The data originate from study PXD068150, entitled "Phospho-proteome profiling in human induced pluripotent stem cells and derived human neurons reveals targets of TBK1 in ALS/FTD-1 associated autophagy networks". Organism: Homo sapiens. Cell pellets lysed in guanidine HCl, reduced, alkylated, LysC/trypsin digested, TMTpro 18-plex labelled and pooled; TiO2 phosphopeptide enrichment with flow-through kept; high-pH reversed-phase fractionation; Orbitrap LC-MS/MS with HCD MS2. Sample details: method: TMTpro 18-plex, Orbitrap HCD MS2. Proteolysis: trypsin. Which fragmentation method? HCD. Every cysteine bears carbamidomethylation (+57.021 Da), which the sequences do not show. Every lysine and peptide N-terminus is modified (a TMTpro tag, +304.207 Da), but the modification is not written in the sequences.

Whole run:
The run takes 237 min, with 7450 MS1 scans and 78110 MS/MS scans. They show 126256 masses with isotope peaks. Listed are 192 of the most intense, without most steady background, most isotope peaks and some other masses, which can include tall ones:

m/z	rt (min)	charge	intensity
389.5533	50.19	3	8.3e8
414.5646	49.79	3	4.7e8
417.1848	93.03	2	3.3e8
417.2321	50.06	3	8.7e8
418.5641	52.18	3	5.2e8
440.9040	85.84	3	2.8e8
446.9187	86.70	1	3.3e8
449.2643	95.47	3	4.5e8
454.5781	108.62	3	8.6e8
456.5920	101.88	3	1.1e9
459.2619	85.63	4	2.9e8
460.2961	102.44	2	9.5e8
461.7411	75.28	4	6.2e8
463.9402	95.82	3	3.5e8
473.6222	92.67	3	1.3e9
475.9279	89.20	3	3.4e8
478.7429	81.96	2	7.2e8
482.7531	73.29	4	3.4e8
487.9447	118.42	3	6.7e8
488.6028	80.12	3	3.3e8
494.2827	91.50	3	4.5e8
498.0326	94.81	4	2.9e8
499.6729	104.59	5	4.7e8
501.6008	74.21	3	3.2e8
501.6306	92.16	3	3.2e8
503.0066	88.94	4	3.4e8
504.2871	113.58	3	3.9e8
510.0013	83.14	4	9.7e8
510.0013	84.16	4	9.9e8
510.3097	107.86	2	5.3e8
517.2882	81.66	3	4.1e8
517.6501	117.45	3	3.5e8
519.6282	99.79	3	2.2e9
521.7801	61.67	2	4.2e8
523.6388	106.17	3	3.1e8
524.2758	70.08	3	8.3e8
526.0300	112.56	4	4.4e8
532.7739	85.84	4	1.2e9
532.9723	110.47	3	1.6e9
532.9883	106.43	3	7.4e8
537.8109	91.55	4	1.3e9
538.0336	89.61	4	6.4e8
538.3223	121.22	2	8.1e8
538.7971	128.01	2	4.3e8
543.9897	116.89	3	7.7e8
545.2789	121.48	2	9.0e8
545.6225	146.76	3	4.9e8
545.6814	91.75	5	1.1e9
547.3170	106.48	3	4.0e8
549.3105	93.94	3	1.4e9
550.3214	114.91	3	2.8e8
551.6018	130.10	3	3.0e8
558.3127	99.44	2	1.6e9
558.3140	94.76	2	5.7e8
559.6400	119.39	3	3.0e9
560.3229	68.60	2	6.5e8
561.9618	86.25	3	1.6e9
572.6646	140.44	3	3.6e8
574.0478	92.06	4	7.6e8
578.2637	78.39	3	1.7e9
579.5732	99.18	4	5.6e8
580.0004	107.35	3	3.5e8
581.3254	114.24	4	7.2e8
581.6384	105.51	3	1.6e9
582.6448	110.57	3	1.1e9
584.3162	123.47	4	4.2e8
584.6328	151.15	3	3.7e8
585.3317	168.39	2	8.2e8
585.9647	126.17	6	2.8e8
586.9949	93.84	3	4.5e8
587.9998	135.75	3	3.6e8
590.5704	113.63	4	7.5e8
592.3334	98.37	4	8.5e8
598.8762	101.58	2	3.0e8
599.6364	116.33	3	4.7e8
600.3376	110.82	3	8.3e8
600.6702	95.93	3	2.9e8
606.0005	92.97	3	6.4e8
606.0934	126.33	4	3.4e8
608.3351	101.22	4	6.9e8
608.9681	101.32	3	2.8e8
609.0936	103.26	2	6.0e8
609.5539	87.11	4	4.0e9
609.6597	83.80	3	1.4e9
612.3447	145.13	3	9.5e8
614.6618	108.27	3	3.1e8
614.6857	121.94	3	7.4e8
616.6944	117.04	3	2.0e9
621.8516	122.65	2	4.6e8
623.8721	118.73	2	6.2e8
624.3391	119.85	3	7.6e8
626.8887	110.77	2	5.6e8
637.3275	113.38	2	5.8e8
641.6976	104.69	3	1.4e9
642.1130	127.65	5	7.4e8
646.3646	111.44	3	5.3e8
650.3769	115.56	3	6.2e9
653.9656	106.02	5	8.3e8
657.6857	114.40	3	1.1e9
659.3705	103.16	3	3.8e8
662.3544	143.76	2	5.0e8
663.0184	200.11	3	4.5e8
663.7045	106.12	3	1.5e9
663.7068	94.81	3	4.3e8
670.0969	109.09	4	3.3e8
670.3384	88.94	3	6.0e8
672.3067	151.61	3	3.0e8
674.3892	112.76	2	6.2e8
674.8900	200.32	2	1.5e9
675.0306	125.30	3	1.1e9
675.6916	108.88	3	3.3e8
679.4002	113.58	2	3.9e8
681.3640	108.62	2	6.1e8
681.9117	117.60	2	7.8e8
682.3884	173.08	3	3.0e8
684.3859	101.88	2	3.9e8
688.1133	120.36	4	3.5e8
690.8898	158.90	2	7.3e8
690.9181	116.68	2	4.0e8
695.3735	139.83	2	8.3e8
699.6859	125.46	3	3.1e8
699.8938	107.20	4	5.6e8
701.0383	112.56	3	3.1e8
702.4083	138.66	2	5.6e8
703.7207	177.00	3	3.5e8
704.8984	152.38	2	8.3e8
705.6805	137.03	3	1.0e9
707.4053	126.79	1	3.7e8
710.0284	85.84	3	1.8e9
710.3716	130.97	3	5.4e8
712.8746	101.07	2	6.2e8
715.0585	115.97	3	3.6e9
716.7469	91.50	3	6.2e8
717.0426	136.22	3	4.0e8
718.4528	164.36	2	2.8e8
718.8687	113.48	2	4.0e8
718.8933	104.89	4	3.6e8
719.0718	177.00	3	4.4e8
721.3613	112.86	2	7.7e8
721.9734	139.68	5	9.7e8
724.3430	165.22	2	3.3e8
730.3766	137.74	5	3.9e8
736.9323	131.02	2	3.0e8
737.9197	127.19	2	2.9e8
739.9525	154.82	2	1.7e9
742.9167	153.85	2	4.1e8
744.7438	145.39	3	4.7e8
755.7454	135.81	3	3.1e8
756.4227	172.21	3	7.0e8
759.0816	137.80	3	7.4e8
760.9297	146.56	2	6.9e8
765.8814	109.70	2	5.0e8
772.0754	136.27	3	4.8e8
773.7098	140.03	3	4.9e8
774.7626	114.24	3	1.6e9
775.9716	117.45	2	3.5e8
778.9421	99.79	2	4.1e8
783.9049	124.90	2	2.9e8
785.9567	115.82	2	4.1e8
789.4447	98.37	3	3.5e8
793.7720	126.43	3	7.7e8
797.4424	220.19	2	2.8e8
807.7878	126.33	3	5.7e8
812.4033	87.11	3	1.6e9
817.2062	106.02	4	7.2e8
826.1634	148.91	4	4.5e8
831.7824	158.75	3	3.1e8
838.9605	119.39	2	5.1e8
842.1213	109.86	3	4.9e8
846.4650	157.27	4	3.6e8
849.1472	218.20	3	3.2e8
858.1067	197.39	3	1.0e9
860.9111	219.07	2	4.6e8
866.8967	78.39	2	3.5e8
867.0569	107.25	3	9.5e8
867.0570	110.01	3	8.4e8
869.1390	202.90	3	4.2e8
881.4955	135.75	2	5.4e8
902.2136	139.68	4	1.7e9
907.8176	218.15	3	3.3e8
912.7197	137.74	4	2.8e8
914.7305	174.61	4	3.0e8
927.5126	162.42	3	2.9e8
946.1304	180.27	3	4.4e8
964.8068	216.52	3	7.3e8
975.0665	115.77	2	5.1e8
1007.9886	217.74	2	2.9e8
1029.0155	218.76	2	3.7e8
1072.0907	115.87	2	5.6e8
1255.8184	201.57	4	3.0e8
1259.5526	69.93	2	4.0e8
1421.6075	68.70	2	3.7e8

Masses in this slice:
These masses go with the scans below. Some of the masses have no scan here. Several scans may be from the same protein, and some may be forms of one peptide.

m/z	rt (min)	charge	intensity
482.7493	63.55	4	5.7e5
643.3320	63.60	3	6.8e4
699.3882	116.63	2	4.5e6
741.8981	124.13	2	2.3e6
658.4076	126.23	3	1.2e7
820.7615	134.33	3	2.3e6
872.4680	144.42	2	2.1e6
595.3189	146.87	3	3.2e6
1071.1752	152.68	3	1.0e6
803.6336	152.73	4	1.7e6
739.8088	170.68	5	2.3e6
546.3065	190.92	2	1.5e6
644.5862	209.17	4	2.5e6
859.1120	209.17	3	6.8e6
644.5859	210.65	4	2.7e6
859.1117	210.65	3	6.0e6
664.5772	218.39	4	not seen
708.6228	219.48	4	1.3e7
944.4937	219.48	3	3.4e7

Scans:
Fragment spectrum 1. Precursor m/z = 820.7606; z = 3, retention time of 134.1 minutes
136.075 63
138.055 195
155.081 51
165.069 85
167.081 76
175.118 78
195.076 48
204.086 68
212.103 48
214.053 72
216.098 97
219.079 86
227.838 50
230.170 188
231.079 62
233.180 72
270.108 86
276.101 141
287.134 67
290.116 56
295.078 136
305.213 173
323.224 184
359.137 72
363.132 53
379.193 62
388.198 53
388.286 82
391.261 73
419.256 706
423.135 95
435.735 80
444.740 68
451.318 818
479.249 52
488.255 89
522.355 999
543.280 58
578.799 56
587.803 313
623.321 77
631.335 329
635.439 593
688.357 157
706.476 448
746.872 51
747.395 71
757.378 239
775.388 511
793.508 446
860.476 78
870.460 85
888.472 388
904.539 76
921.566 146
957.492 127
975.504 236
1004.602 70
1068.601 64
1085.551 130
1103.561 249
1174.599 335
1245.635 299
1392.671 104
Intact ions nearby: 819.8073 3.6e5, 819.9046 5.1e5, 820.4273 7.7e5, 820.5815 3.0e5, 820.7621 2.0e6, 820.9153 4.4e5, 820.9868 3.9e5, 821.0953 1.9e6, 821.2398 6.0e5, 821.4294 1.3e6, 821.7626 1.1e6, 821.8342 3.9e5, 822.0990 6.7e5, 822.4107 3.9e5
Leading candidate: NPDGSLSQAAM(+15.99)M(+15.99)QSALAK
Estimated probability: 0.99
Runners-up: none
From: ATP-dependent RNA helicase DHX8 (DHX8, Q14562)
Matched peaks:
y1 451.318
y2 522.355
y3 635.439
y4 706.476
y5 793.508
y6 921.566
y7 1068.601
b1 419.256
b3 631.335
b4 688.357
b5 775.388
b6 888.472
b7 975.504
b8 1103.561
b9 1174.599
b10 1245.635
b11 1392.671
y6-NH3 904.539
y7-CH4SO 1004.602
b5-H2O 757.378
b6-H2O 870.460
b7-H2O 957.492
b8-H2O 1085.551
a1 391.261
a5 747.395
a6 860.476
int. SQ 216.098
int. AM(+15.99) 219.079
int. PDG 270.108
int. M(+15.99)Q 276.101
int. SQA 287.134
int. AAM(+15.99) 290.116
int. M(+15.99)M(+15.99) 295.078
int. M(+15.99)QS 363.132
int. M(+15.99)M(+15.99)Q 423.135
intact tag 305.213

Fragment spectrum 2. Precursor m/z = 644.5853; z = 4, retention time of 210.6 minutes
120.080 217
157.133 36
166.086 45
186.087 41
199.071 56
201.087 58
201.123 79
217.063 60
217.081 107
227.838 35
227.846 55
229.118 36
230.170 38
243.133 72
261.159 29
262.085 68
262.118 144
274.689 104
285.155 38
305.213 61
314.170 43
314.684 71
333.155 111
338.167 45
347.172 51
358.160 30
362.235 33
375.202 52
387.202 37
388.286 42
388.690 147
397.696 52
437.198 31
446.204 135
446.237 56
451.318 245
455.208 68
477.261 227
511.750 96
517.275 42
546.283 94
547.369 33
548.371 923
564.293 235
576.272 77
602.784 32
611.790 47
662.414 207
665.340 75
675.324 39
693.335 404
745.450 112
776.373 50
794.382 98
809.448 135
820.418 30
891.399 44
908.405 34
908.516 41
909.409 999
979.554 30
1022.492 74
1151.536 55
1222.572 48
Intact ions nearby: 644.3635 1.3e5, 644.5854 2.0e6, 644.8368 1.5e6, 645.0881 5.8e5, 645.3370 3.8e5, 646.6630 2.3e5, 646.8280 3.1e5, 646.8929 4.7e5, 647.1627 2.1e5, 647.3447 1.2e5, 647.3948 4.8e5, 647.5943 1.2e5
Leading candidate: GDSETDLEALFNAVM(+15.99)NPK
Estimated probability: 0.99
Runners-up: none
From: Transcriptional coactivator YAP1 (YAP1, P46937)
Matched peaks:
y1 451.318
y2 548.371
y2++ 274.689
y3 662.414
y4 809.448
y5 908.516
y6 979.554
b1 362.235
b2 477.261
b3 564.293
b4 693.335
b5 794.382
b6 909.409
b7 1022.492
b8 1151.536
b9 1222.572
y4-CH4SO 745.450
b3-H2O 546.283
b4-H2O 675.324
b5-H2O 776.373
b6-H2O 891.399
a4 665.340
int. NA 186.087
int. SE-H2O 199.071
int. EA 201.087
int. DL-CO 201.123
int. SE 217.081
int. DL 229.118
int. LE 243.133
int. LF 261.159
int. M(+15.99)N 262.085
int. FN 262.118
int. NAV 285.155
int. LEA 314.170
int. FNA 333.155
int. DLE 358.160
int. LFN 375.202
int. ALFN 446.237
F immonium 120.080
intact tag 305.213

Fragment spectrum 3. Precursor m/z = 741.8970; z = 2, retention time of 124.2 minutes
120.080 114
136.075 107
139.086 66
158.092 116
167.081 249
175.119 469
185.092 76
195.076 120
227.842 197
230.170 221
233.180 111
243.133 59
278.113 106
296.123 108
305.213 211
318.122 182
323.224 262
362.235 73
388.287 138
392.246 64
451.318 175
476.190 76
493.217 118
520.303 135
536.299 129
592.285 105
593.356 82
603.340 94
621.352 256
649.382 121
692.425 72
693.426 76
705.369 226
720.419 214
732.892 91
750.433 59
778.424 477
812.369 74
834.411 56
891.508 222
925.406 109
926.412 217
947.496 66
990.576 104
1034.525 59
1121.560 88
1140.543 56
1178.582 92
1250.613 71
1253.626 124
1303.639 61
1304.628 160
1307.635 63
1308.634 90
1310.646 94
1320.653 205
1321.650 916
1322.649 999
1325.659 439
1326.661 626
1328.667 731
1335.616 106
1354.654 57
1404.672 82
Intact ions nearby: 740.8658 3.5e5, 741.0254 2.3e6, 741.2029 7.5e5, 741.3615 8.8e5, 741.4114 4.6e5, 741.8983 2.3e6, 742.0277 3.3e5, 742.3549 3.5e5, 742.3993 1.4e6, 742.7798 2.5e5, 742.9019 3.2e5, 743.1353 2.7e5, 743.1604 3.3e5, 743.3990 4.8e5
Leading candidate: GSSLEIVSACR
Estimated probability: 0.99
Runners-up: none
From: LINE-1 type transposase domain-containing protein 1 (L1TD1, Q5T7N2)
Matched peaks:
y1 175.119
y4 493.217
y5 592.285
y6 705.369
y7 834.411
y8 947.496
y9 1034.525
y10 1121.560
b1 362.235
b3 536.299
b4 649.382
b5 778.424
b6 891.508
b7 990.576
y1-NH3 158.092
y2-NH3 318.122
y4-NH3 476.190
a5 750.433
p-H2O++ 732.892
intact tag 305.213

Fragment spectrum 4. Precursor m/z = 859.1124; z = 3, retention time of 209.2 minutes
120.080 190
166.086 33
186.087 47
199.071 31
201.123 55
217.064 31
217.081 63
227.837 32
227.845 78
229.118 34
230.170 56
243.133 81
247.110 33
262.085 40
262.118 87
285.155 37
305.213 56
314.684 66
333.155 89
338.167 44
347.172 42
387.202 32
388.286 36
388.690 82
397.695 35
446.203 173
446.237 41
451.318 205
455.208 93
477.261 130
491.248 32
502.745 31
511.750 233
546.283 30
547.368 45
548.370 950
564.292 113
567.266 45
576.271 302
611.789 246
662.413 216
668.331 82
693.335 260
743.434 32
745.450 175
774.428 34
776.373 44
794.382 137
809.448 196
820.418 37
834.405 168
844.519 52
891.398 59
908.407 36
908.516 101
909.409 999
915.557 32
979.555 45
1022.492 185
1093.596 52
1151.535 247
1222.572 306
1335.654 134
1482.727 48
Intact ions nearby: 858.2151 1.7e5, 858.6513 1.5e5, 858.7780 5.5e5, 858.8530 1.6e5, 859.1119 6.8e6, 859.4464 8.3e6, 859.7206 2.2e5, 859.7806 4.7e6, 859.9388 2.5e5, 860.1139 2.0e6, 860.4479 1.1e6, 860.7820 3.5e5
Same neutral mass as scan 2, in a different charge state. Shared peaks include scan 2's b8, b9, y1, y2, y3, y4, y5 and y6.
Leading candidate: GDSETDLEALFNAVM(+15.99)NPK
Estimated probability: 0.99
Runners-up: none
From: Transcriptional coactivator YAP1 (YAP1, P46937)
Matched peaks:
y1 451.318
y2 548.370
y3 662.413
y4 809.448
y5 908.516
y6 979.555
y7 1093.596
b2 477.261
b3 564.292
b4 693.335
b5 794.382
b6 909.409
b7 1022.492
b8 1151.535
b9 1222.572
b10 1335.654
b11 1482.727
y4-CH4SO 745.450
y5-CH4SO 844.519
y6-CH4SO 915.557
b3-H2O 546.283
b5-H2O 776.373
b6-H2O 891.398
int. NA 186.087
int. SE-H2O 199.071
int. DL-CO 201.123
int. SE 217.081
int. DL 229.118
int. LE 243.133
int. VM(+15.99) 247.110
int. M(+15.99)N 262.085
int. FN 262.118
int. NAV 285.155
int. FNA 333.155
int. ALFN 446.237
F immonium 120.080
intact tag 305.213

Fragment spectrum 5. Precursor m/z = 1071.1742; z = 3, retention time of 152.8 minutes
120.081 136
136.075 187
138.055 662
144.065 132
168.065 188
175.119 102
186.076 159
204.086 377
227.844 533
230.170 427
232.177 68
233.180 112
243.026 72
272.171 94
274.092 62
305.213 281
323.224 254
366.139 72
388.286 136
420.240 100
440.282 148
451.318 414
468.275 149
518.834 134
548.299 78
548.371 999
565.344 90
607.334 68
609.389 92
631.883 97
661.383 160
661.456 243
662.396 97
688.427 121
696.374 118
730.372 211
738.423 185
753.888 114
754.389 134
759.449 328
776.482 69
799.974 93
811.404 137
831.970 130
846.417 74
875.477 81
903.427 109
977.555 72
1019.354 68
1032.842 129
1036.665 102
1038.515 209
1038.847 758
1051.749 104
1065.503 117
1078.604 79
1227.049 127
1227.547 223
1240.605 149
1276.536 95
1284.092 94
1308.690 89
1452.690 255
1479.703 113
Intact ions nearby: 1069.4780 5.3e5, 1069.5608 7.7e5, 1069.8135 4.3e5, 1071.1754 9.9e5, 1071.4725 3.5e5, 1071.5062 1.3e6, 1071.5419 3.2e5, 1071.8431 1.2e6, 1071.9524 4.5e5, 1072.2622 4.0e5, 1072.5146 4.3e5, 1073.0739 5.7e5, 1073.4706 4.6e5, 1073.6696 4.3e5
Leading candidate: YFDNKDDDS(+79.97)DTETSNDLPK
Estimated probability: 0.98
Runners-up: none
From: Zinc finger protein 639 (ZNF639, Q9UID6)
Matched peaks:
y1 451.318
y2 548.371
y3 661.456
y4 776.482
y6 977.555
y7 1078.604
y9 1308.690
b1 468.275
b3 730.372
b6++ 696.374
b7++ 753.888
b8++ 811.404
y4-NH3 759.449
b10-H3PO4++ 903.427
b16-H3PO4++ 1227.049
a1 440.282
p-H3PO4+++ 1038.515
p-NH3+++ 1065.503
F immonium 120.081
Y immonium 136.075
intact tag 305.213
b7++ 13C 754.389
b16-H3PO4++ 13C 1227.547

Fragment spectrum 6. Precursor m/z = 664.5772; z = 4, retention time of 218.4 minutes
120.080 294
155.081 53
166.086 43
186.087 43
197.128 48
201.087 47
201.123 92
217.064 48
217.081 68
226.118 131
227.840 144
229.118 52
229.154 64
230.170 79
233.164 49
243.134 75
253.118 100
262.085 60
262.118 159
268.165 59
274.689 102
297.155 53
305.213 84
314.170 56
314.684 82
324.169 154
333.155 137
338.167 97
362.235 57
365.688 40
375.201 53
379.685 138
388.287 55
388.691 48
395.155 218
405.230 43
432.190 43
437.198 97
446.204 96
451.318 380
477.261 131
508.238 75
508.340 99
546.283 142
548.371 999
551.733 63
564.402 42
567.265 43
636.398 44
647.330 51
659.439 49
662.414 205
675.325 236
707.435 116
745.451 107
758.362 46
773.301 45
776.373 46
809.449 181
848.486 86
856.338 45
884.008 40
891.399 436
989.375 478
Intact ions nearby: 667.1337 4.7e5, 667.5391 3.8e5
Compared with scan 4, the neutral mass is about 79.96 Da heavier. Shared peaks include scan 4's b2, y1, y2, y3 and y4. Shifted by that mass: scan 4's b4 to 773.301, b6 to 989.375.
Leading candidate: GDS(+79.97)ETDLEALFNAVM(+15.99)NPK
Estimated probability: 0.99
Runners-up: none
From: Transcriptional coactivator YAP1 (YAP1, P46937)
Matched peaks:
y1 451.318
y2 548.371
y2++ 274.689
y3 662.414
y4 809.449
y4++ 405.230
b1 362.235
b2 477.261
b4 773.301
b6 989.375
y4-CH4SO 745.451
b3-H3PO4 546.283
b4-H3PO4 675.325
b5-H3PO4 776.373
b5-H2O 856.338
b6-H3PO4 891.399
int. NA 186.087
int. EA 201.087
int. DL-CO 201.123
int. TD 217.081
int. DL 229.118
int. LE 243.134
int. M(+15.99)N 262.085
int. FN 262.118
int. LEA 314.170
int. FNA 333.155
int. LFN 375.201
int. NAVM(+15.99) 432.190
F immonium 120.080
intact tag 305.213

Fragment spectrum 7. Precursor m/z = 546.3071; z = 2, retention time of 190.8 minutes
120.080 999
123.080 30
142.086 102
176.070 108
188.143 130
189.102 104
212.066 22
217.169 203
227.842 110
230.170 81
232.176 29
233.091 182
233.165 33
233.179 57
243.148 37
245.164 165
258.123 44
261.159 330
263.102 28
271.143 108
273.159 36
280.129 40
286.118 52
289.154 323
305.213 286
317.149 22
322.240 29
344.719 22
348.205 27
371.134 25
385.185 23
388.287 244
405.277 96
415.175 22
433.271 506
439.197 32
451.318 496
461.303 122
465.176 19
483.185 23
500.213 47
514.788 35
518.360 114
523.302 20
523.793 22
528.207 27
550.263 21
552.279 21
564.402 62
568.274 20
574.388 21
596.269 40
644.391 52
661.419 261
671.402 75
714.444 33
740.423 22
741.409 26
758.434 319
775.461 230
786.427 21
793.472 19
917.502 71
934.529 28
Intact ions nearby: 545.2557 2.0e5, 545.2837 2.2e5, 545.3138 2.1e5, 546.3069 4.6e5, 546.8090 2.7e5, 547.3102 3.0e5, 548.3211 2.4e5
Leading candidate: unassigned

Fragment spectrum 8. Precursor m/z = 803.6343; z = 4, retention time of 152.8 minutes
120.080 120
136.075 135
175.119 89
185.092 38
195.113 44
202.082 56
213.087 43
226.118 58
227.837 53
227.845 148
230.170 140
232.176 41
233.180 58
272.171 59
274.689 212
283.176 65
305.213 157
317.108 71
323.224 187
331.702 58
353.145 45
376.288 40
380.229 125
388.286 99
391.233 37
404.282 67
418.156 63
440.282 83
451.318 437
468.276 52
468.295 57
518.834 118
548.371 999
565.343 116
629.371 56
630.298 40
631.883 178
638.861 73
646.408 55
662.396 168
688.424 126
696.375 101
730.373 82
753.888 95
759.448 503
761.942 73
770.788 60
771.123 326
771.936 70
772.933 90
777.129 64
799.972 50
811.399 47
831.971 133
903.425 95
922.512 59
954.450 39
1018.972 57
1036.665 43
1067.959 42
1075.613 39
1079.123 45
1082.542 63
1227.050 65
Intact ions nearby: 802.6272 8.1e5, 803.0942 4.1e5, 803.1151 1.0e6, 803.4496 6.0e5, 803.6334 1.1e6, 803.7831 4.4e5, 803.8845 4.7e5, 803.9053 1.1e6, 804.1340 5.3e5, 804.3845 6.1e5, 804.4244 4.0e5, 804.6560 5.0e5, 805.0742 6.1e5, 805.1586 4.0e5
Same neutral mass as scan 5, at another charge and at about the same time. Shared peaks include that scan's b1, b3, b6++, b7++, b8++, y1 and y2.
Leading candidate: YFDNKDDDS(+79.97)DTETSNDLPK
Estimated probability: 0.65
Runners-up: YFDNKDDDSDTETS(+79.97)NDLPK (0.15); YFDNKDDDSDT(+79.97)ETSNDLPK (0.10); YFDNKDDDSDTET(+79.97)SNDLPK (0.10)
From: Zinc finger protein 639 (ZNF639, Q9UID6)
Matched peaks (first sequence):
y1 451.318
y2 548.371
y2++ 274.689
b1 468.276
b3 730.373
b5++ 638.861
b6++ 696.375
b7++ 753.888
b8++ 811.399
y4-NH3 759.448
y4-NH3++ 380.229
b10-H3PO4++ 903.425
b16-H3PO4++ 1227.050
a1 440.282
int. SN 202.082
int. SND 317.108
int. TSND 418.156
F immonium 120.080
Y immonium 136.075
intact tag 305.213

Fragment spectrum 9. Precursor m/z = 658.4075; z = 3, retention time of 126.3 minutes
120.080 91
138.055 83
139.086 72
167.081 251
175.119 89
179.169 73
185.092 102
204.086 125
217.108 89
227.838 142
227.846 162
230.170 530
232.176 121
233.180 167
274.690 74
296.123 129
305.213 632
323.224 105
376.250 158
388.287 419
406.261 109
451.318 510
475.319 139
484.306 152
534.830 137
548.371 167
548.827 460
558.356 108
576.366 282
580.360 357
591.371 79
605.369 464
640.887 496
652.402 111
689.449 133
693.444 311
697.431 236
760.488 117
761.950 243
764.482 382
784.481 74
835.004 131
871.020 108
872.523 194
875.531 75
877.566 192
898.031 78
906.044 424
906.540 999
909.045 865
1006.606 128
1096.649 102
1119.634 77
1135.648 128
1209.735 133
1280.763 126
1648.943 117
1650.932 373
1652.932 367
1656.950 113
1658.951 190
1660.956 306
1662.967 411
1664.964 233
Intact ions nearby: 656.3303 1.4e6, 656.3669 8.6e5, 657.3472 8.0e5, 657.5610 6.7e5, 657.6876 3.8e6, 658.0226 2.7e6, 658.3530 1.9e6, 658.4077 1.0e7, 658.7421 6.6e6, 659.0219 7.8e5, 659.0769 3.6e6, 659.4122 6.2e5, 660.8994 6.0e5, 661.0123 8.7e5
Leading candidate: TKEELALEK
Estimated probability: 0.99
Runners-up: none
From: Bromodomain-containing protein 2 (BRD2, P25440)
Matched peaks:
y1 451.318
y2 580.360
y3 693.444
y4 764.482
y5 877.566
y6 1006.606
y7 1135.648
y8++ 784.481
b1 406.261
b3++ 484.306
b4 1096.649
b4++ 548.827
b5 1209.735
b5++ 605.369
b6 1280.763
b6++ 640.887
b7++ 697.431
b8++ 761.950
p-H2O+++ 652.402
intact tag 305.213

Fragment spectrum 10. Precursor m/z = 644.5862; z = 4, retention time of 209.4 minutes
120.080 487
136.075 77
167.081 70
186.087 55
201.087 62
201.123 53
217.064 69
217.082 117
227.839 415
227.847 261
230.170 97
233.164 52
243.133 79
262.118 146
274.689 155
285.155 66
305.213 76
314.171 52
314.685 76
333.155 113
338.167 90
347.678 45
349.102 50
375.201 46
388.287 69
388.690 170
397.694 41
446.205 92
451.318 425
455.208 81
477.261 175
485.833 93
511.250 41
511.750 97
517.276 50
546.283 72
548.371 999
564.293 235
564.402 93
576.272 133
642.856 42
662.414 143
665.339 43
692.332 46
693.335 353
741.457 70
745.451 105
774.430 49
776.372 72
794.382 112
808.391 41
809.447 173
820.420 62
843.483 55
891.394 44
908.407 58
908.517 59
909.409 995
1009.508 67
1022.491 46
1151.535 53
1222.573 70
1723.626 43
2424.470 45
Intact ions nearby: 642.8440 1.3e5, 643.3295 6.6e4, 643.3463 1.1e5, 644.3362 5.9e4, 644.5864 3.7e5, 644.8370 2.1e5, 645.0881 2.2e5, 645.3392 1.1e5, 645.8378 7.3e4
The same neutral mass as scan 4, in a different charge state and at about the same time. The peaks in common include scan 4's b7, b8, b9, y1, y2, y3, y4 and y5.
Leading candidate: GDSETDLEALFNAVM(+15.99)NPK
Estimated probability: 0.99
Runners-up: none
From: Transcriptional coactivator YAP1 (YAP1, P46937)
Matched peaks:
y1 451.318
y2 548.371
y2++ 274.689
y3 662.414
y4 809.447
y5 908.517
b2 477.261
b3 564.293
b4 693.335
b5 794.382
b6 909.409
b7 1022.491
b8 1151.535
b9 1222.573
y4-CH4SO 745.451
b3-H2O 546.283
b5-H2O 776.372
b6-H2O 891.394
a4 665.339
int. NA 186.087
int. EA 201.087
int. SE 217.082
int. LE 243.133
int. FN 262.118
int. NAV 285.155
int. LEA 314.171
int. FNA 333.155
int. LFN 375.201
F immonium 120.080
intact tag 305.213

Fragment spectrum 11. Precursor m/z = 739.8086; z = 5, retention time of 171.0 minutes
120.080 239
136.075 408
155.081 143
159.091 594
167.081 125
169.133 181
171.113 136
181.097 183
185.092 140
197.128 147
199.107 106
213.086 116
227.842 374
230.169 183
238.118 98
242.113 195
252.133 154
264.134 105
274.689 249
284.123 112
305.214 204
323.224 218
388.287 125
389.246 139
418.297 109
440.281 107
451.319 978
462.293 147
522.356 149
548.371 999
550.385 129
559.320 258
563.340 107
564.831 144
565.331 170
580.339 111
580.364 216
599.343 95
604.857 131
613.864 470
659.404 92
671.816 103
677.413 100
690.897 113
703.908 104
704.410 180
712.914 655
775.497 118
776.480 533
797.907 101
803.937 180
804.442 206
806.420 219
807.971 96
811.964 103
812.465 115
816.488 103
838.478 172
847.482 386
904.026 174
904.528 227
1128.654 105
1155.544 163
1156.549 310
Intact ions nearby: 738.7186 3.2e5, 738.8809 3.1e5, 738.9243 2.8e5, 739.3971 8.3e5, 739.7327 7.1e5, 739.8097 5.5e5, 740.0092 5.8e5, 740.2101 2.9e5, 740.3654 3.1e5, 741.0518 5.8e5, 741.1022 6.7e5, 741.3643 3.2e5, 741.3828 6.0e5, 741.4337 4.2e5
Leading candidate: KADTTTPTPTAILAPGSPAS(+79.97)PPGSLEPK
Estimated probability: 0.70
Runners-up: KADTTTPTPTAILAPGS(+79.97)PASPPGSLEPK (0.15)
From: Bromodomain-containing protein 2 (BRD2, P25440)
Matched peaks (first sequence):
y1 451.319
y2 548.371
y2++ 274.689
y3 677.413
y8 1128.654
y8++ 564.831
b3++ 462.293
b5++ 563.340
b6++ 613.864
b8++ 712.914
b10++ 811.964
b11++ 847.482
b12++ 904.026
y3-H2O 659.404
y9-H3PO4++ 599.343
y14-H3PO4++ 803.937
b6-H2O++ 604.857
b8-H2O++ 703.908
b11-H2O++ 838.478
int. PG 155.081
int. SP-H2O 167.081
int. TP-CO 171.113
int. TP-H2O 181.097
int. SP 185.092
int. TP 199.107
int. PGS 242.113
int. PPG 252.133
intact tag 305.214
y8++ 13C 565.331
y14-H3PO4++ 13C 804.442
b10++ 13C 812.465
b12++ 13C 904.528

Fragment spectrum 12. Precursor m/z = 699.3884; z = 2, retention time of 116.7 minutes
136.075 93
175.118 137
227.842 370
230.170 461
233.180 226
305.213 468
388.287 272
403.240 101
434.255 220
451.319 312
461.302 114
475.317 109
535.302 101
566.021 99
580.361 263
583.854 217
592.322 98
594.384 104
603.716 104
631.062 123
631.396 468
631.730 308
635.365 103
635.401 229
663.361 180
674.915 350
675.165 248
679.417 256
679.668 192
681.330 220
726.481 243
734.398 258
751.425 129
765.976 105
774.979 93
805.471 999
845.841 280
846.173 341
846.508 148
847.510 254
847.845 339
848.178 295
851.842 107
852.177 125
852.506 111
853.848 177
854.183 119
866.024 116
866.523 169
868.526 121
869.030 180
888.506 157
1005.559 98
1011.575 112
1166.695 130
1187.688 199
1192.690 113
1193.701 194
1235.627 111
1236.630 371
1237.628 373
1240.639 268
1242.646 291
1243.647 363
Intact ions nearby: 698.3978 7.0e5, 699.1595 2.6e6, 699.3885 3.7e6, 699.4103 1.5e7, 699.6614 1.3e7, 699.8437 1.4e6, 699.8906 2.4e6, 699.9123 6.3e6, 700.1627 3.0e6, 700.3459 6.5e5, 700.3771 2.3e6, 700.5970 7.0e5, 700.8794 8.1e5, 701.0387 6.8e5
Leading candidate: GLIEGSAQYR
Estimated probability: 0.90
Runners-up: none
From: Protein ecdysoneless homolog (ECD, O95905)
Matched peaks:
y1 175.118
y6 681.330
b2 475.317
Y immonium 136.075
intact tag 305.213

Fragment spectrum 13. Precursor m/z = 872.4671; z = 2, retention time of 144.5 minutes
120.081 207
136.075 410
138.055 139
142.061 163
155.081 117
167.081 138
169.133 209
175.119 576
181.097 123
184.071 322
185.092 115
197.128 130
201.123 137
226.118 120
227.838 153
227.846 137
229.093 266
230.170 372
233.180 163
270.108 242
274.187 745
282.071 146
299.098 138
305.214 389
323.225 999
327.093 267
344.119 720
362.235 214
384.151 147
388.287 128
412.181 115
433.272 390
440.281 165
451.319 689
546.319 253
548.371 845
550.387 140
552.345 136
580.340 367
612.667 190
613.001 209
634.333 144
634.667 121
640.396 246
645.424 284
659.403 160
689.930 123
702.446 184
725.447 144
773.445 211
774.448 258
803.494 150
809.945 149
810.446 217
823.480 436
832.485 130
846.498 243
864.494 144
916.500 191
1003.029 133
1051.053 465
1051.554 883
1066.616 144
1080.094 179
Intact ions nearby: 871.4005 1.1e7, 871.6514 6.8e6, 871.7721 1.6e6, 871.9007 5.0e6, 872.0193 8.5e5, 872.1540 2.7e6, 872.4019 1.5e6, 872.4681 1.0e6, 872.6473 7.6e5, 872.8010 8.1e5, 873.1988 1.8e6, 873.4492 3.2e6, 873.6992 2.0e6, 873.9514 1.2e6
Leading candidate: QFPPS(+79.97)PSAPK
Estimated probability: 0.98
Runners-up: none
From: Peroxisomal membrane protein PEX14 (PEX14, O75381)
Matched peaks:
y1 451.319
y2 548.371
y5 803.494
b1 433.272
b2 580.340
b4 774.448
y8-H3PO4 1066.616
a2 552.345
p-H3PO4++ 823.480
F immonium 120.081
intact tag 305.214

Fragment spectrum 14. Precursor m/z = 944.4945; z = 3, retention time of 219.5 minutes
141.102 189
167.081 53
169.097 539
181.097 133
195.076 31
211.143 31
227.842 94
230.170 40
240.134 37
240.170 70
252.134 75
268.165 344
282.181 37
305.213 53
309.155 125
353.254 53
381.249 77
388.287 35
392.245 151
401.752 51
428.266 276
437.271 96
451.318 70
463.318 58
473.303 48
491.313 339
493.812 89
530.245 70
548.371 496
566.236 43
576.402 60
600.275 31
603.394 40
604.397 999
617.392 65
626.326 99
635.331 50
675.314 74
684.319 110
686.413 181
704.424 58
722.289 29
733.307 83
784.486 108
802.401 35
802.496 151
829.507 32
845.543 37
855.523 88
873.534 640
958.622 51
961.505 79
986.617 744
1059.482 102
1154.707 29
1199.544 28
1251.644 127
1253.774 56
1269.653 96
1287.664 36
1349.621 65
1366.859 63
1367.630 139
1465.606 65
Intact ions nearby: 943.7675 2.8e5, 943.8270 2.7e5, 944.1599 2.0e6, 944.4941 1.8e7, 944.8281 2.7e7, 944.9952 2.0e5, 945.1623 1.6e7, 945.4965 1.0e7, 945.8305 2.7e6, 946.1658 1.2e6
Leading candidate: SVLPTAIPAVLPAAS(+79.97)PCSS(+79.97)PK
Estimated probability: 0.95
Runners-up: SVLPTAIPAVLPAAS(+79.97)PCS(+79.97)SPK (0.05)
From: Serine/threonine-protein kinase D3 (PRKD3, O94806)
Matched peaks (first sequence):
y1 451.318
y2 548.371
y4 802.401
y6 1059.482
y6++ 530.245
y10 1465.606
y10++ 733.307
b1 392.245
b2 491.313
b3 604.397
b5 802.496
b6 873.534
b7 986.617
b9 1154.707
b10 1253.774
b11 1366.859
y3-H3PO4 617.392
y4-H3PO4 704.424
y6-H3PO4 961.505
y8-H3PO4 1199.544
y8-H3PO4++ 600.275
y10-H3PO4 1367.630
y10-H3PO4++ 684.319
b2-H2O 473.303
b5-H2O 784.486
b6-H2O 855.523
a2 463.318
a3 576.402
a6 845.543
a7 958.622
int. PA-CO 141.102
int. PA 169.097
int. LP 211.143
int. PAA 240.134
int. PAV 268.165
int. AIP 282.181
int. IPAV 381.249
intact tag 305.213

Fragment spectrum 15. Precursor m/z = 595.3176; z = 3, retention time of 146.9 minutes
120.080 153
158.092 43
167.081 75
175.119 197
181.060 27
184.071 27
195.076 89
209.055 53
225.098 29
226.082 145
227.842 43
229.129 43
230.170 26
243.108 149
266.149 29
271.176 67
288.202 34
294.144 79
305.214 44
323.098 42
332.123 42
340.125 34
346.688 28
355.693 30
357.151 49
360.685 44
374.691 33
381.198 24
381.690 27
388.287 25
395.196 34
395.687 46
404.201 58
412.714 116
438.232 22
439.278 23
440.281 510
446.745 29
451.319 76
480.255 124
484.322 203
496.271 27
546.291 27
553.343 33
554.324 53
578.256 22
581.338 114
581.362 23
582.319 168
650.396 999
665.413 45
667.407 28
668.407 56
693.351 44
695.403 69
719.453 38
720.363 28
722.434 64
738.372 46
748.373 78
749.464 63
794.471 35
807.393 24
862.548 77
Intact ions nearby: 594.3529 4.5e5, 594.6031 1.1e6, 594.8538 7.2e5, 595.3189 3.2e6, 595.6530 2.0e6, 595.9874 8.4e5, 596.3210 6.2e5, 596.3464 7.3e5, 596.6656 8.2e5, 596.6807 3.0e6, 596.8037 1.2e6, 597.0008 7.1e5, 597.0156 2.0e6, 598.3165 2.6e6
Leading candidate: NQNYLVPS(+79.97)PVLR
Estimated probability: 0.99
Runners-up: none
From: Zinc finger protein 639 (ZNF639, Q9UID6)
Matched peaks:
y1 175.119
y2 288.202
y4 484.322
y6 748.373
y6++ 374.691
y1-NH3 158.092
y2-NH3 271.176
y5-H3PO4 553.343
y6-H3PO4 650.396
y7-H3PO4 749.464
y8-H3PO4 862.548
b4-NH3 807.393
intact tag 305.214

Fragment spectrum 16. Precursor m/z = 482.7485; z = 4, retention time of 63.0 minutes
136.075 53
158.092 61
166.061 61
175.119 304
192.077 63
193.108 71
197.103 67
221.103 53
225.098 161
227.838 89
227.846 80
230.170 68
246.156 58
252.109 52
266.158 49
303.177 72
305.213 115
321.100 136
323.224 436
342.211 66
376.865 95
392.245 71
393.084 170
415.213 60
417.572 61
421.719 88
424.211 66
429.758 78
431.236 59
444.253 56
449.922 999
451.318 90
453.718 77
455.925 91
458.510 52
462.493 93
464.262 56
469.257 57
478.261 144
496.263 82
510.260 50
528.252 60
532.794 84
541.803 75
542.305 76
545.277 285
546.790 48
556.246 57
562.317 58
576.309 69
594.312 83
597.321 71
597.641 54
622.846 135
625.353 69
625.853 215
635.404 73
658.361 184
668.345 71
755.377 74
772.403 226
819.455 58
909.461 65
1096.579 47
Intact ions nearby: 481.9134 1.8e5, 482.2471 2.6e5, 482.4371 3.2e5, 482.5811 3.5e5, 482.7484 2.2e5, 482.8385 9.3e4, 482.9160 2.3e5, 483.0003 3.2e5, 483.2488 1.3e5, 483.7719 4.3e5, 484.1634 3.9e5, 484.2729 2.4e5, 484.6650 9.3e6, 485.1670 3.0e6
Leading candidate: HSTEM(+15.99)LHNLNQQR
Estimated probability: 0.99
Runners-up: none
From: POZ-, AT hook-, and zinc finger-containing protein 1 (PATZ1, Q9HBE1)
Matched peaks:
y1 175.119
y2 303.177
y3 431.236
y4 545.277
y5 658.361
y6 772.403
y7 909.461
b5++ 453.718
b6++ 510.260
b8+++ 424.211
y1-NH3 158.092
y4-NH3 528.252
y6-NH3 755.377
intact tag 305.213

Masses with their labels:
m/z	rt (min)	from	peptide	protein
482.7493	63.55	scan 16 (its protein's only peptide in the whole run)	HSTEM(+15.99)LHNLNQQR	PATZ1 (rests on one peptide)
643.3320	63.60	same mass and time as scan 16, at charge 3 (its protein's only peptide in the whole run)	HSTEM(+15.99)LHNLNQQR	PATZ1 (rests on one peptide)
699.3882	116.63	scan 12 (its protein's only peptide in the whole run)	GLIEGSAQYR	ECD (rests on one peptide)
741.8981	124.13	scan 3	GSSLEIVSACR	L1TD1
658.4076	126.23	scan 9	TKEELALEK	BRD2
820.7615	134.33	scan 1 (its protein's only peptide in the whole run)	NPDGSLSQAAM(+15.99)M(+15.99)QSALAK	DHX8 (rests on one peptide)
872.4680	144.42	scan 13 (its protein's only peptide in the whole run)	QFPPS(+79.97)PSAPK	PEX14 (rests on one peptide)
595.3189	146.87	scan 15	NQNYLVPS(+79.97)PVLR	ZNF639
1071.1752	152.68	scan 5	YFDNKDDDS(+79.97)DTETSNDLPK	ZNF639
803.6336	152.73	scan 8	YFDNKDDDS(+79.97)DTETSNDLPK (site uncertain)	ZNF639
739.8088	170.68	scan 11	KADTTTPTPTAILAPGSPAS(+79.97)PPGSLEPK (site uncertain)	BRD2
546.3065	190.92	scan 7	unassigned	-
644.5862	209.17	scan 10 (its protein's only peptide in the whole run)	GDSETDLEALFNAVM(+15.99)NPK	YAP1 (rests on one peptide)
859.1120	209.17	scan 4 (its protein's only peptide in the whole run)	GDSETDLEALFNAVM(+15.99)NPK	YAP1 (rests on one peptide)
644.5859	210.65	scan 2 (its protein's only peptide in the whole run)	GDSETDLEALFNAVM(+15.99)NPK	YAP1 (rests on one peptide)
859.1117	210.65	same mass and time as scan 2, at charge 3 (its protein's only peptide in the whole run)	GDSETDLEALFNAVM(+15.99)NPK	YAP1 (rests on one peptide)
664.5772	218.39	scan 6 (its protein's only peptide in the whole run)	GDS(+79.97)ETDLEALFNAVM(+15.99)NPK	YAP1 (rests on one peptide)
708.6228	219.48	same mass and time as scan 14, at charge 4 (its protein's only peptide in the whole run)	SVLPTAIPAVLPAAS(+79.97)PCSS(+79.97)PK (site uncertain)	PRKD3 (rests on one peptide)
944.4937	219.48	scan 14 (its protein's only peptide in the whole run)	SVLPTAIPAVLPAAS(+79.97)PCSS(+79.97)PK (site uncertain)	PRKD3 (rests on one peptide)

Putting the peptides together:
- Scans 5, 8 and 15: 2 peptides of Zinc finger protein 639 (ZNF639, Q9UID6). These scans cover residues 52-70 and 81-92 of its 485 residues.
- Scans 9 and 11: 2 peptides of Bromodomain-containing protein 2 (BRD2, P25440). These scans cover residues 282-309 and 724-732 of its 801 residues.